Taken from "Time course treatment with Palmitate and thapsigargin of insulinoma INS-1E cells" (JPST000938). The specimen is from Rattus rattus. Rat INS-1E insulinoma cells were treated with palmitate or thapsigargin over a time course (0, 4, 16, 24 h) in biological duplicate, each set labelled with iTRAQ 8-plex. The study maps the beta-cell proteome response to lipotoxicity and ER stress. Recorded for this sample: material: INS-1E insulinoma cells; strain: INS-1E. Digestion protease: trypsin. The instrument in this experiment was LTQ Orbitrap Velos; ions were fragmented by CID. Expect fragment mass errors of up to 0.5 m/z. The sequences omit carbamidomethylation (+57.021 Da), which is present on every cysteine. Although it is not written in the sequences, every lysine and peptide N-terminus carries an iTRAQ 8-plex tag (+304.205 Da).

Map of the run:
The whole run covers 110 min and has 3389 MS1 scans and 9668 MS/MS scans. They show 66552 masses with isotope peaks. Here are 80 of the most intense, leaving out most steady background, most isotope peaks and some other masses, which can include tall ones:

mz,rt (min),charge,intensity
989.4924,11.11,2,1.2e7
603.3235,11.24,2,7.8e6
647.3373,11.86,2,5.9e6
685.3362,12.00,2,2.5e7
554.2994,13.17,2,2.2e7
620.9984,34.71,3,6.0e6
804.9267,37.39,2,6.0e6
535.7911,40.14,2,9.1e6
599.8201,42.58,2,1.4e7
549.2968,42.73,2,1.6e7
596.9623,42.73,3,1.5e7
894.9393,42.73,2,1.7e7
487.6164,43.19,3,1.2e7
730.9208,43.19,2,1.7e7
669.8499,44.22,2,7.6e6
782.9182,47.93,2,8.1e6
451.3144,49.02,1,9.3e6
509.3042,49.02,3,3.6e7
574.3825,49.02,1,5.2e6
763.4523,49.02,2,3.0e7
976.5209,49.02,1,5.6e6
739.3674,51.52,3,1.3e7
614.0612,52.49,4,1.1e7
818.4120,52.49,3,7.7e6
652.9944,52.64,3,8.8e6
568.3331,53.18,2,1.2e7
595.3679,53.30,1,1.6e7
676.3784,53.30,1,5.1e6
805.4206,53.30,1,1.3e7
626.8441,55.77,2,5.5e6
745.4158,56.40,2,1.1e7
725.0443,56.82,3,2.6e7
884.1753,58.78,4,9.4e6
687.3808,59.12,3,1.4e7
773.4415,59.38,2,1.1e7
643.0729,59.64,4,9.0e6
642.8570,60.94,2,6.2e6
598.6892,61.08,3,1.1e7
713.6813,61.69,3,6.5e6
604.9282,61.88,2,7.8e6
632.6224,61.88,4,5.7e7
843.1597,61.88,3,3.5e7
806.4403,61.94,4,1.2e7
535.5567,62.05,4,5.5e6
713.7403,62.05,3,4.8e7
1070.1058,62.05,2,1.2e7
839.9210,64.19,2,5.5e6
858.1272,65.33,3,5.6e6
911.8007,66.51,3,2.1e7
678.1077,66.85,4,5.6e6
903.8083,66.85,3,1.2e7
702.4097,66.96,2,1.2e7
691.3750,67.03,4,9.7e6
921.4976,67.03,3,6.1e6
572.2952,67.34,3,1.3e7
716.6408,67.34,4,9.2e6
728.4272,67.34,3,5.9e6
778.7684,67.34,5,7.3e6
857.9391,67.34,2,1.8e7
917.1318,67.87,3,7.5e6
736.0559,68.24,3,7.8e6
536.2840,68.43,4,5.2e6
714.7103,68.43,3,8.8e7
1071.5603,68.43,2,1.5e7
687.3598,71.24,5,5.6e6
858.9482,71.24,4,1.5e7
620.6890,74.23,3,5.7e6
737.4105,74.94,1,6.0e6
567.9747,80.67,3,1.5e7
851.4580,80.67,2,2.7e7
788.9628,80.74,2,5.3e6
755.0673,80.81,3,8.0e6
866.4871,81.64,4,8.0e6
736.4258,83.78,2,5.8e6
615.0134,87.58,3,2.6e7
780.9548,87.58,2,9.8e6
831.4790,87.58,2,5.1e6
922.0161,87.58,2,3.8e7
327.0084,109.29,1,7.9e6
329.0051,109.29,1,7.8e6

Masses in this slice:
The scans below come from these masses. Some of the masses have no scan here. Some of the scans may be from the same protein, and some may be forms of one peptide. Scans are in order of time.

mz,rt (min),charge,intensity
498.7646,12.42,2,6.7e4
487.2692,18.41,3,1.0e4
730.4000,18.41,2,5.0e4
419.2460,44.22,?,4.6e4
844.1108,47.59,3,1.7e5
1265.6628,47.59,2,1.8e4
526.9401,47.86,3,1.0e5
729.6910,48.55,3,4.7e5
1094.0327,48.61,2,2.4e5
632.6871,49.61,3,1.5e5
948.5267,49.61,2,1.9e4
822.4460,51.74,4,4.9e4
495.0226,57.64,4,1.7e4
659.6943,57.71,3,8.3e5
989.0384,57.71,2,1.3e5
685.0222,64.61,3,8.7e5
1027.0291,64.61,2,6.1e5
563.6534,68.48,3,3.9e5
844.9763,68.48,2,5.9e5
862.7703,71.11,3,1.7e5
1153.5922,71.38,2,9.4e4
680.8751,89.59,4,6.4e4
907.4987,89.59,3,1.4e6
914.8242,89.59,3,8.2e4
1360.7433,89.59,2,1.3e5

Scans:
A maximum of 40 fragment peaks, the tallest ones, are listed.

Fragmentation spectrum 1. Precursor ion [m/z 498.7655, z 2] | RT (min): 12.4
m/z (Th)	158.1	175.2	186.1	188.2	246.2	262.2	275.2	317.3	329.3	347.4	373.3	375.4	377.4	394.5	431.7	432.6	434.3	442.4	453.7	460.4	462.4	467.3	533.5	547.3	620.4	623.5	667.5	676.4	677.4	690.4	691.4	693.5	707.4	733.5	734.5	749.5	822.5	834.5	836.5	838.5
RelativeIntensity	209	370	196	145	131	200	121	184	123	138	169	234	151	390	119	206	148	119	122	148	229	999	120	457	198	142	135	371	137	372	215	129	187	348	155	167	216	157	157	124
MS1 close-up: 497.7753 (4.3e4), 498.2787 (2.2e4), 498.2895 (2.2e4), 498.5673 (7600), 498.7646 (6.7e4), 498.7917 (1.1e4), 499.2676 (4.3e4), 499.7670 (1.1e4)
Fragment ions: no ion series assigned
Assignment: unidentified

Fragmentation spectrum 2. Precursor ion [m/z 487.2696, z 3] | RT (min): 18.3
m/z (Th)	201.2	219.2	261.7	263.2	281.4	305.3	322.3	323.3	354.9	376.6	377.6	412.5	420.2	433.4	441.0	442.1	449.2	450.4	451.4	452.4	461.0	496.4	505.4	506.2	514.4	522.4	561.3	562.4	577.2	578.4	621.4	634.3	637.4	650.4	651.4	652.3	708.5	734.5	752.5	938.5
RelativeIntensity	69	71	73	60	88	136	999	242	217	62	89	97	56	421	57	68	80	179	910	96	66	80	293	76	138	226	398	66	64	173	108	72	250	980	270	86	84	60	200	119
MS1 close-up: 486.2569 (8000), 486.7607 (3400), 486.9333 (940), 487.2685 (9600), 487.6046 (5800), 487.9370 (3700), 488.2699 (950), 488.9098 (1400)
Fragment ions:
- y1, 451.4
- y2, 522.4
- y2^2+, 261.7
- y3, 637.4
- y4, 752.5
- y5^2+, 450.4
- y6^2+, 514.4
- b1, 433.4
- b2, 561.3
- b2^2+, 281.4
- b3, 708.5
- b3^2+, 354.9
- b4^2+, 412.5
- b5, 938.5
- y4-H2O, 734.5
- b5-H2O^2+, 461.0
- b6-H2O^2+, 496.4
- y1 iso1, 452.4
- b2 iso1, 562.4
Assignment: QQFDDAK
Conf.: secure
Not ruled out: nothing close
From: Pleckstrin homology domain interacting protein (Phip, F1M3B3, Rattus norvegicus)

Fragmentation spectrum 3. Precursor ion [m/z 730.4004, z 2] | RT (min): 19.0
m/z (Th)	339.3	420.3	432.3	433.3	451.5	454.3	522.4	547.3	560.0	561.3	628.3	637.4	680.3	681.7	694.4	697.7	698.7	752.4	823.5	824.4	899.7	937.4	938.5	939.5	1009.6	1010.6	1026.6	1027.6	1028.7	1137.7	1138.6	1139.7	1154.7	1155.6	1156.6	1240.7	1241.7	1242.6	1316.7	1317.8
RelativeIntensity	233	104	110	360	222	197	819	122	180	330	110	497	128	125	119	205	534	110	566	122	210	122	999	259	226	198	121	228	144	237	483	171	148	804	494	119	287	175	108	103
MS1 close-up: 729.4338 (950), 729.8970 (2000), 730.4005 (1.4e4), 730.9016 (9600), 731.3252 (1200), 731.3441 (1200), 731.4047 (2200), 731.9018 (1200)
The same neutral mass as scan 2, at another charge. Shared peaks include that scan's b1, b2, b5, y1, y2, y3 and y4.
Fragment ions:
- y1, 451.5
- y2, 522.4
- y3, 637.4
- y4, 752.4
- y5, 899.7
- y6, 1027.6
- b1, 433.3
- b2, 561.3
- b4, 823.5
- b5, 938.5
- b6, 1009.6
- b4 iso1, 824.4
- b5 iso1, 939.5
- y6 iso1, 1028.7
Assignment: QQFDDAK
Conf.: secure
Not ruled out: nothing close
From: Pleckstrin homology domain interacting protein (Phip, F1M3B3, Rattus norvegicus)

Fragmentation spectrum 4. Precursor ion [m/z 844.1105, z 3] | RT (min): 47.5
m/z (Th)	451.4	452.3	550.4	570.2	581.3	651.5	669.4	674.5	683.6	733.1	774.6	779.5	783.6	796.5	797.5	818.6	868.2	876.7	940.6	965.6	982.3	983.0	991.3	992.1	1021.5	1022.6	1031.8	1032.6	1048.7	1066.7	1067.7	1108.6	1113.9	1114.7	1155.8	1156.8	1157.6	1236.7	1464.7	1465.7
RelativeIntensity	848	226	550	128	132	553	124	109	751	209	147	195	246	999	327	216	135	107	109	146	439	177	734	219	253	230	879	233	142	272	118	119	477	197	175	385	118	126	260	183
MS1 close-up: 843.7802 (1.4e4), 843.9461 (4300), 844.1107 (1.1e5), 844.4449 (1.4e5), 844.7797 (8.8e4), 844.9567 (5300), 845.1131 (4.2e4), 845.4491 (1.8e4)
Fragment ions:
- y1, 451.4
- y2, 550.4
- y3, 651.5
- y4, 779.5
- y6, 965.6
- y7, 1066.7
- y13^2+, 868.2
- b2, 581.3
- b4, 796.5
- b6, 1021.5
- b7, 1108.6
- b8, 1236.7
- b9^2+, 683.6
- b10, 1464.7
- b10^2+, 733.1
- b11^2+, 783.6
- b13^2+, 876.7
- b14^2+, 940.6
- b15^2+, 991.3
- y5-H2O, 818.6
- y7-H2O, 1048.7
- b9-H2O^2+, 674.5
- b11-H2O^2+, 774.6
- b15-H2O^2+, 982.3
- b4 iso1, 797.5
- y7 iso1, 1067.7
- b10 iso1, 1465.7
Assignment: FESQPQSQEVTEGQTVK
Conf.: secure
Not ruled out: nothing close
From: Myosin light chain kinase, smooth muscle (Mylk, D3ZFU9, Rattus norvegicus)

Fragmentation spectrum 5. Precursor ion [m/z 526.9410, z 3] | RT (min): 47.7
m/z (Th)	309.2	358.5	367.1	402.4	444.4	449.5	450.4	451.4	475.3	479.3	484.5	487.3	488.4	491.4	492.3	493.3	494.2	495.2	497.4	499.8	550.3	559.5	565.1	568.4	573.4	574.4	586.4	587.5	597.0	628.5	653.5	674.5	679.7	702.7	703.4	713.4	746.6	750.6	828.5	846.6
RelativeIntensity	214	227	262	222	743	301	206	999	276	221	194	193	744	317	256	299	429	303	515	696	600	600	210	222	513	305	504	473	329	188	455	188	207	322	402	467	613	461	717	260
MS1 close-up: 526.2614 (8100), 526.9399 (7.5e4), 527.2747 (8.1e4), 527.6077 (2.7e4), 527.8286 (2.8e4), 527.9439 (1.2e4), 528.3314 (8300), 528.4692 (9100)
Fragment ions: no ion series assigned
Assignment: unknown

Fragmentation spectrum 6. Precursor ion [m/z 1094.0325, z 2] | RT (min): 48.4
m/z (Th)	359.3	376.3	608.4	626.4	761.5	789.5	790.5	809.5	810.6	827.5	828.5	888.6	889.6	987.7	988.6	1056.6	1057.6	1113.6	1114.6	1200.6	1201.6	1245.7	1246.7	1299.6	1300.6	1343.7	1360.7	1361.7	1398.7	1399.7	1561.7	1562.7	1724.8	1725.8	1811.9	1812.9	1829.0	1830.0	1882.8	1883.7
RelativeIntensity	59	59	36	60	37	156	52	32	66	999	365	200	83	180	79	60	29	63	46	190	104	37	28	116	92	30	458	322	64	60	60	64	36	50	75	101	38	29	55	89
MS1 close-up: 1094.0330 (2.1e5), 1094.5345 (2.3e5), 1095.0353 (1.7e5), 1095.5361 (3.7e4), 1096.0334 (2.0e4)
Fragment ions:
- y3, 359.3
- y8, 827.5
- y12, 1200.6
- y13, 1299.6
- y14, 1398.7
- y15, 1561.7
- y16, 1724.8
- b1, 376.3
- b3, 626.4
- b4, 789.5
- b5, 888.6
- b6, 987.7
- b9, 1245.7
- b10, 1360.7
- b15, 1829.0
- y8-H2O, 809.5
- b3-H2O, 608.4
- b10-NH3, 1343.7
- a4, 761.5
- b4 iso1, 790.5
- y8 iso1, 828.5
- b5 iso1, 889.6
- b6 iso1, 988.6
- y12 iso1, 1201.6
- b9 iso1, 1246.7
- y13 iso1, 1300.6
- b10 iso1, 1361.7
- y14 iso1, 1399.7
- y15 iso1, 1562.7
- b15 iso1, 1830.0
Assignment: ASYYVVSGNDPANGEPSR
Conf.: secure
Not ruled out: nothing close
From: Microtubule-associated protein 1A (Map1a, P34926, Rattus norvegicus)

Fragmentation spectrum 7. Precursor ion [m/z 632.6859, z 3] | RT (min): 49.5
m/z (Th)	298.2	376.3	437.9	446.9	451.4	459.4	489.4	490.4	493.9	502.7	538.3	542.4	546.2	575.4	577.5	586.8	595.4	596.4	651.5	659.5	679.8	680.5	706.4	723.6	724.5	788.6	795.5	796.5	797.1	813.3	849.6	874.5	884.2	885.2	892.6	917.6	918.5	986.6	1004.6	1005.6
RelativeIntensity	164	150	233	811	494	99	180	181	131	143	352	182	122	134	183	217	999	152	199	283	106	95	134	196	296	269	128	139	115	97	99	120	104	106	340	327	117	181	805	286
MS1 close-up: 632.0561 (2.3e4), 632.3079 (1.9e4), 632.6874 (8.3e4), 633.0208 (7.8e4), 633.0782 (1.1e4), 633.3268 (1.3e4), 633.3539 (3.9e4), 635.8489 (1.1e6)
Fragment ions:
- y1, 451.4
- y2, 538.3
- y3, 595.4
- y3^2+, 298.2
- y4, 724.5
- y5, 795.5
- y6, 892.6
- y6^2+, 446.9
- y7^2+, 490.4
- b1, 376.3
- b2, 489.4
- b4, 659.5
- b5, 788.6
- b6, 917.6
- b6^2+, 459.4
- b7, 1004.6
- b9^2+, 586.8
- b10^2+, 651.5
- b11^2+, 679.8
- b12^2+, 723.6
- y4-H2O, 706.4
- y6-H2O, 874.5
- b7-H2O, 986.6
- b7-H2O^2+, 493.9
- b8-H2O^2+, 542.4
- y3 iso1, 596.4
- b6 iso1, 918.5
- b7 iso1, 1005.6
Assignment: ALGLEESPAEGSK
Conf.: secure
Not ruled out: nothing close
From: Microtubule-associated protein 1A (Map1a, P34926, Rattus norvegicus)

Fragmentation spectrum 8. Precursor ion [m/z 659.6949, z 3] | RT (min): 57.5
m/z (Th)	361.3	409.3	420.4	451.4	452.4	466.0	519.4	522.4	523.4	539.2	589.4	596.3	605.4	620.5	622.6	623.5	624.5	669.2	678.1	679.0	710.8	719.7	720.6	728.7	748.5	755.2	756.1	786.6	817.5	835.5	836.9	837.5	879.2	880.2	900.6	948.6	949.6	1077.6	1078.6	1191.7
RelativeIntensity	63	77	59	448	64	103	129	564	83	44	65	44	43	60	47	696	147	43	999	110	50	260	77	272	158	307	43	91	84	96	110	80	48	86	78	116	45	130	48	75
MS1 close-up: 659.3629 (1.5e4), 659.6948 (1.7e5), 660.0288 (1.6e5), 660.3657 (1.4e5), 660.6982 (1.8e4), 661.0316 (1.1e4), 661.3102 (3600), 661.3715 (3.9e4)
Fragment ions:
- y1, 451.4
- y2, 522.4
- y3, 623.5
- y4, 786.6
- y5, 900.6
- b1, 420.4
- b2, 519.4
- b3, 620.5
- b4, 748.5
- b5, 835.5
- b6, 948.6
- b7, 1077.6
- b8, 1191.7
- b9^2+, 678.1
- b10^2+, 728.7
- y3-H2O, 605.4
- b5-H2O, 817.5
- b6-H2O^2+, 466.0
- b11-H2O^2+, 755.2
- y1 iso1, 452.4
- y2 iso1, 523.4
- y3 iso1, 624.5
- b6 iso1, 949.6
- b7 iso1, 1078.6
Assignment: DVTQSLENYTAK
Conf.: secure
Not ruled out: nothing close
From: Trafficking protein particle complex subunit 9 (Trappc9, E9PU02, Rattus norvegicus)

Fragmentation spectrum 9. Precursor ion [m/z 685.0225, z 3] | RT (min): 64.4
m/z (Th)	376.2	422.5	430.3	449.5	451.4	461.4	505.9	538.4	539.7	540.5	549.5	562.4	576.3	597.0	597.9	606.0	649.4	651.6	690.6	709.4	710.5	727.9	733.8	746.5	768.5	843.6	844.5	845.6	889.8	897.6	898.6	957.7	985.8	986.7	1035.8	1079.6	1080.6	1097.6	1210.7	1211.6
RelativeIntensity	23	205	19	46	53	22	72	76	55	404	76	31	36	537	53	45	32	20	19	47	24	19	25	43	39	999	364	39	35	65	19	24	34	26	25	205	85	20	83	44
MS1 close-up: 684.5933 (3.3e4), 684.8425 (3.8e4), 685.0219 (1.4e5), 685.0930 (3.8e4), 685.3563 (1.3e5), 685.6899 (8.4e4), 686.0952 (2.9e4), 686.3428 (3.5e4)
Fragment ions:
- y4, 461.4
- y5, 576.3
- y7, 746.5
- y8, 843.6
- y8^2+, 422.5
- b5, 768.5
- b6, 897.6
- b8, 1097.6
- b8^2+, 549.5
- b9, 1210.7
- b9^2+, 606.0
- b15^2+, 889.8
- b8-H2O, 1079.6
- b8-H2O^2+, 540.5
- b9-H2O^2+, 597.0
- y8 iso1, 844.5
- b6 iso1, 898.6
- b8-H2O iso1, 1080.6
- b9 iso1, 1211.6
Assignment: ASM(+15.99)SAELSIPGLDNATR
Conf.: secure
Not ruled out: nothing close
From: Myosin light chain kinase, smooth muscle (Mylk, D3ZFU9, Rattus norvegicus)

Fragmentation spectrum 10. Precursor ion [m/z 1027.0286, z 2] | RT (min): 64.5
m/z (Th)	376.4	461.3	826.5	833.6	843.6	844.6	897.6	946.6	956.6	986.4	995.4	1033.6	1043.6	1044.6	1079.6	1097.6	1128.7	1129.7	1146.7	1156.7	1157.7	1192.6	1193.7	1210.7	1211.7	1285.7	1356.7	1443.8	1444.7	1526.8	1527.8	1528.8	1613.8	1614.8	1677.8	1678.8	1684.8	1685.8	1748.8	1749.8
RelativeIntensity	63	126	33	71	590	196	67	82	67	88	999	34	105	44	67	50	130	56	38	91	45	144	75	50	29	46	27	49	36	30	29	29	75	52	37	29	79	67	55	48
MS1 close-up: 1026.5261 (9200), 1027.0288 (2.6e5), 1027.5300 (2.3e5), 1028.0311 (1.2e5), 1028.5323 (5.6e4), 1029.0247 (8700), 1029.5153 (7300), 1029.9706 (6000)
Same neutral mass as scan 9, at another charge and at about the same time. The peaks in common include scan 9's b6, b8, b9, y4 and y8.
Fragment ions:
- y4, 461.3
- y8, 843.6
- y9, 956.6
- y10, 1043.6
- y11, 1156.7
- y12, 1285.7
- y13, 1356.7
- y14, 1443.8
- y16, 1677.8
- b1, 376.4
- b6, 897.6
- b8, 1097.6
- b9, 1210.7
- y8-NH3, 826.5
- b8-H2O, 1079.6
- b9-H2O, 1192.6
- y8 iso1, 844.6
- y10 iso1, 1044.6
- y11 iso1, 1157.7
- b9-H2O iso1, 1193.7
- b9 iso1, 1211.7
- y14 iso1, 1444.7
- y16 iso1, 1678.8
Assignment: ASM(+15.99)SAELSIPGLDNATR
Conf.: secure
Not ruled out: nothing close
From: Myosin light chain kinase, smooth muscle (Mylk, D3ZFU9, Rattus norvegicus)

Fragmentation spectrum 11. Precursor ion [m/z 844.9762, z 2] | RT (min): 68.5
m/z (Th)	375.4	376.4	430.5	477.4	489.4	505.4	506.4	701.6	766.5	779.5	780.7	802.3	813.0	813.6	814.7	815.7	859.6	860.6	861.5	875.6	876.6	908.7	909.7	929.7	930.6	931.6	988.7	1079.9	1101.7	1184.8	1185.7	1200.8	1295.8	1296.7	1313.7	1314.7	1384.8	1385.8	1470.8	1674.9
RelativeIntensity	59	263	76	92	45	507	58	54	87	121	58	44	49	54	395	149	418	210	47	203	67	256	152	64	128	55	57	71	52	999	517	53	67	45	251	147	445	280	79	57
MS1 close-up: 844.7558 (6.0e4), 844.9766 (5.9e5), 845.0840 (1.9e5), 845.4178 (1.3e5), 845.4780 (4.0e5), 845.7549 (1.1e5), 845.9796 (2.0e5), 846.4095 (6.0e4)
Fragment ions:
- y3, 375.4
- y4, 489.4
- y6, 701.6
- y7, 814.7
- y8, 929.7
- y11, 1184.8
- y12, 1313.7
- b1, 376.4
- b2, 505.4
- b6, 875.6
- b7, 988.7
- b8, 1101.7
- b9, 1200.8
- y12-H2O, 1295.8
- a2, 477.4
- b2 iso1, 506.4
- y7 iso1, 815.7
- b6 iso1, 876.6
- y11 iso1, 1185.7
Assignment: AEPSADLLVNLSR
Conf.: secure
Not ruled out: nothing close
From: Single Ig IL-1-related receptor (Sigirr, Q4V892, Rattus norvegicus)

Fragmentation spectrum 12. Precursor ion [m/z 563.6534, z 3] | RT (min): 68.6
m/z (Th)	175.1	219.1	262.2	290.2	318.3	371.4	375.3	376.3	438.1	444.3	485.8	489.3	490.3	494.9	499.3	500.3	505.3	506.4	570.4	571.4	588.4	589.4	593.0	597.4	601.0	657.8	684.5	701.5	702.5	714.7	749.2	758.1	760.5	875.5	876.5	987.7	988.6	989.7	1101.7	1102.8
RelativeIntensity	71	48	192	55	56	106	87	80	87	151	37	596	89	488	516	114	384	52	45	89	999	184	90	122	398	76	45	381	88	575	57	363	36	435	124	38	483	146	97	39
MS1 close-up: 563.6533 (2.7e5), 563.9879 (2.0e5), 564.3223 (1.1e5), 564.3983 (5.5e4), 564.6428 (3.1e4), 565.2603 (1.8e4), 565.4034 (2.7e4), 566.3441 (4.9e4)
Same neutral mass as scan 11, in a different charge state and at about the same time. Shared peaks include scan 11's b2, b6, b7, b8, y3, y4 and y6.
Fragment ions:
- y1, 175.1
- y2, 262.2
- y3, 375.3
- y4, 489.3
- y5, 588.4
- y6, 701.5
- y11^2+, 593.0
- b2, 505.3
- b5, 760.5
- b6, 875.5
- b6^2+, 438.1
- b7, 988.6
- b7^2+, 494.9
- b8, 1101.7
- b9^2+, 601.0
- b11^2+, 714.7
- b12^2+, 758.1
- y5-H2O, 570.4
- y5-NH3, 571.4
- y6-NH3, 684.5
- b7-H2O^2+, 485.8
- b12-H2O^2+, 749.2
- y4 iso1, 490.3
- b2 iso1, 506.4
- y5 iso1, 589.4
- y6 iso1, 702.5
- b6 iso1, 876.5
- b7 iso1, 989.7
- b8 iso1, 1102.8
Assignment: AEPSADLLVNLSR
Conf.: secure
Not ruled out: nothing close
From: Single Ig IL-1-related receptor (Sigirr, Q4V892, Rattus norvegicus)

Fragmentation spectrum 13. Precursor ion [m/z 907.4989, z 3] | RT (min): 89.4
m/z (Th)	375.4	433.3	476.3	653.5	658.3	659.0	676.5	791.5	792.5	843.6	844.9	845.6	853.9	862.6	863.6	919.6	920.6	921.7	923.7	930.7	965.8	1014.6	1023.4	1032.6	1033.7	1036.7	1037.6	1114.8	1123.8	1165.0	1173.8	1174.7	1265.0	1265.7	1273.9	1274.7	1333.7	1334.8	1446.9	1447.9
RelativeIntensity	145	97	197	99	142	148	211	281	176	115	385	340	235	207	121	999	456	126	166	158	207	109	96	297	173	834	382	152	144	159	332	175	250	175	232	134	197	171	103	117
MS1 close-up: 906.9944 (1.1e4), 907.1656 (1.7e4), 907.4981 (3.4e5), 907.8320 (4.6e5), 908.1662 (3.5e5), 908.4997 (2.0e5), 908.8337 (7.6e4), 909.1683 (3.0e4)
Fragment ions:
- y3, 375.4
- y4, 476.3
- y6, 676.5
- y7, 791.5
- y8, 862.6
- y9, 919.6
- y10, 1032.6
- b1, 433.3
- b5, 923.7
- b6, 1036.7
- b9, 1333.7
- b10, 1446.9
- b12^2+, 844.9
- b15^2+, 965.8
- b16^2+, 1023.4
- b19^2+, 1173.8
- b21^2+, 1273.9
- b21-H2O^2+, 1265.0
- y7 iso1, 792.5
- y8 iso1, 863.6
- y9 iso1, 920.6
- y10 iso1, 1033.7
- b9 iso1, 1334.8
Assignment: QLTEM(+15.99)LPSILNQLGADSLTSLR
Conf.: secure
Not ruled out: nothing close
From: Transcription factor BTF3 (Btf3, A6I541, Rattus norvegicus)

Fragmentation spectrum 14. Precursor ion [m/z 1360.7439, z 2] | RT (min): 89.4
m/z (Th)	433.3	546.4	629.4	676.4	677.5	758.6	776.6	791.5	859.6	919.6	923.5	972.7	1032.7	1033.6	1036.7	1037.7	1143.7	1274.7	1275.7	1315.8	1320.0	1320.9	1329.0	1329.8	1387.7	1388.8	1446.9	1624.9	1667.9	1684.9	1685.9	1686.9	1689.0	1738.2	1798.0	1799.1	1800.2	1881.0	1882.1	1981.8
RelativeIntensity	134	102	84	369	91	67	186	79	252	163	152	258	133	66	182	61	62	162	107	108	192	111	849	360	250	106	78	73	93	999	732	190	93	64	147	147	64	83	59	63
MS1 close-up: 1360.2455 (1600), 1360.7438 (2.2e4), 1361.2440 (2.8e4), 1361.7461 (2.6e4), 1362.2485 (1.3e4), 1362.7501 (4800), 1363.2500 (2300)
Same neutral mass as scan 13, at another charge and at about the same time. Recurring here: that scan's b1, b5, b6, b10, y6, y7, y9 and y10.
Fragment ions:
- y6, 676.4
- y7, 791.5
- y9, 919.6
- y10, 1032.7
- y12, 1274.7
- y13, 1387.7
- y16, 1684.9
- y17, 1798.0
- b1, 433.3
- b2, 546.4
- b4, 776.6
- b5, 923.5
- b6, 1036.7
- b10, 1446.9
- b12, 1689.0
- y11-NH3, 1143.7
- y16-NH3, 1667.9
- b3-H2O, 629.4
- b4-H2O, 758.6
- b9-H2O, 1315.8
- y6 iso1, 677.5
- y10 iso1, 1033.6
- y12 iso1, 1275.7
- y13 iso1, 1388.8
- y16 iso1, 1685.9
- y17 iso1, 1799.1
Assignment: QLTEM(+15.99)LPSILNQLGADSLTSLR
Conf.: secure
Not ruled out: nothing close
From: Transcription factor BTF3 (Btf3, A6I541, Rattus norvegicus)

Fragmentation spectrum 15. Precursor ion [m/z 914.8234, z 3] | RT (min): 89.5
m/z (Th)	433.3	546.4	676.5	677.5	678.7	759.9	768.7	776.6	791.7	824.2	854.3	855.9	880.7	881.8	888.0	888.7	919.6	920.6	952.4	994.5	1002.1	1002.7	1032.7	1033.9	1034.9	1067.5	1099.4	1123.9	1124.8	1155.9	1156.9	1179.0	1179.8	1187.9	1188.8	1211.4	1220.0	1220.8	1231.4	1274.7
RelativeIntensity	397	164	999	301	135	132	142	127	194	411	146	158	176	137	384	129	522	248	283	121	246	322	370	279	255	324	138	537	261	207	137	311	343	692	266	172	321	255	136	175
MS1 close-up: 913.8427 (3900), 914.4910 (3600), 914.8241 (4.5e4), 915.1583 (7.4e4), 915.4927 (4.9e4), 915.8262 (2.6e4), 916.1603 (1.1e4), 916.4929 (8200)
Fragment ions: no ion series assigned
Assignment: no peptide assigned

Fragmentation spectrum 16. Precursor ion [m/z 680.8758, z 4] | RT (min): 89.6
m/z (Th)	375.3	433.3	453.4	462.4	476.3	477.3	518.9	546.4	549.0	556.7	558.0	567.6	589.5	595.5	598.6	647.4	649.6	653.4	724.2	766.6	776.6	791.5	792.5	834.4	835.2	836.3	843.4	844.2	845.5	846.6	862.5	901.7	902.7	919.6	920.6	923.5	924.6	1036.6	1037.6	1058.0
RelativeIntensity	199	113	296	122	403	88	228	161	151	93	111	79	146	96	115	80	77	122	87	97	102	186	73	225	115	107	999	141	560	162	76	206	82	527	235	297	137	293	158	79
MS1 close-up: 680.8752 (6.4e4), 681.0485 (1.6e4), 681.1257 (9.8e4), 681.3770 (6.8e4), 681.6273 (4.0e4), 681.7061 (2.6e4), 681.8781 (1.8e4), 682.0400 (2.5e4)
Same neutral mass as scan 13, in a different charge state and at about the same time. The peaks in common include scan 13's b1, b5, b6, y3, y4, y7, y8 and y9.
Fragment ions:
- y3, 375.3
- y4, 476.3
- y5, 589.5
- y7, 791.5
- y8, 862.5
- y9, 919.6
- y16^2+, 843.4
- b1, 433.3
- b2, 546.4
- b3, 647.4
- b4, 776.6
- b5, 923.5
- b6, 1036.6
- b7^2+, 567.6
- b13^2+, 901.7
- y4 iso1, 477.3
- y7 iso1, 792.5
- y9 iso1, 920.6
- b5 iso1, 924.6
Assignment: QLTEM(+15.99)LPSILNQLGADSLTSLR
Conf.: secure
Not ruled out: nothing close
From: Transcription factor BTF3 (Btf3, A6I541, Rattus norvegicus)

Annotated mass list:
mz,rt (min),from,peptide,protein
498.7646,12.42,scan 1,unknown,-
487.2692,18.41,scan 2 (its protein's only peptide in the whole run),QQFDDAK,Phip (rests on one peptide)
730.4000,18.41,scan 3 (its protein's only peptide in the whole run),QQFDDAK,Phip (rests on one peptide)
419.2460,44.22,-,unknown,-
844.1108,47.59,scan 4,FESQPQSQEVTEGQTVK,Mylk
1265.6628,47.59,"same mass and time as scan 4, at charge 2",FESQPQSQEVTEGQTVK,Mylk
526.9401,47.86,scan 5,unknown,-
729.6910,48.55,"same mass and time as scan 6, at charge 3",ASYYVVSGNDPANGEPSR,Map1a
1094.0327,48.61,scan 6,ASYYVVSGNDPANGEPSR,Map1a
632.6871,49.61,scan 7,ALGLEESPAEGSK,Map1a
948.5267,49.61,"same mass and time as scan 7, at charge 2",ALGLEESPAEGSK,Map1a
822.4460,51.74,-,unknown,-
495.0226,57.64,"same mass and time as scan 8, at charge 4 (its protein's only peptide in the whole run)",DVTQSLENYTAK,Trappc9 (rests on one peptide)
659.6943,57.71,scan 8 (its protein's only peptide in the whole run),DVTQSLENYTAK,Trappc9 (rests on one peptide)
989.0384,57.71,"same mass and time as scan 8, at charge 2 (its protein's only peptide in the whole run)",DVTQSLENYTAK,Trappc9 (rests on one peptide)
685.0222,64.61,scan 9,ASM(+15.99)SAELSIPGLDNATR,Mylk
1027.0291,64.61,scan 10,ASM(+15.99)SAELSIPGLDNATR,Mylk
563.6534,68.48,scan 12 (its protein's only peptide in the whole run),AEPSADLLVNLSR,Sigirr (rests on one peptide)
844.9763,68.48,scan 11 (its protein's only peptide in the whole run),AEPSADLLVNLSR,Sigirr (rests on one peptide)
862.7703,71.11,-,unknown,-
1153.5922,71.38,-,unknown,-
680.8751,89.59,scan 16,QLTEM(+15.99)LPSILNQLGADSLTSLR,Btf3
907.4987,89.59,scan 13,QLTEM(+15.99)LPSILNQLGADSLTSLR,Btf3
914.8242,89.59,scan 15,unknown,-
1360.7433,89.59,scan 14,QLTEM(+15.99)LPSILNQLGADSLTSLR,Btf3

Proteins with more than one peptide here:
- Scans 4, 9 and 10: 2 peptides of Myosin light chain kinase, smooth muscle (Mylk, D3ZFU9, Rattus norvegicus). These scans cover residues 246-262 and 412-428 of its 1961 residues.
- Scans 6 and 7: 2 peptides of Microtubule-associated protein 1A (Map1a, P34926, Rattus norvegicus). These scans cover residues 1588-1600 and 2688-2705 of its 2774 residues.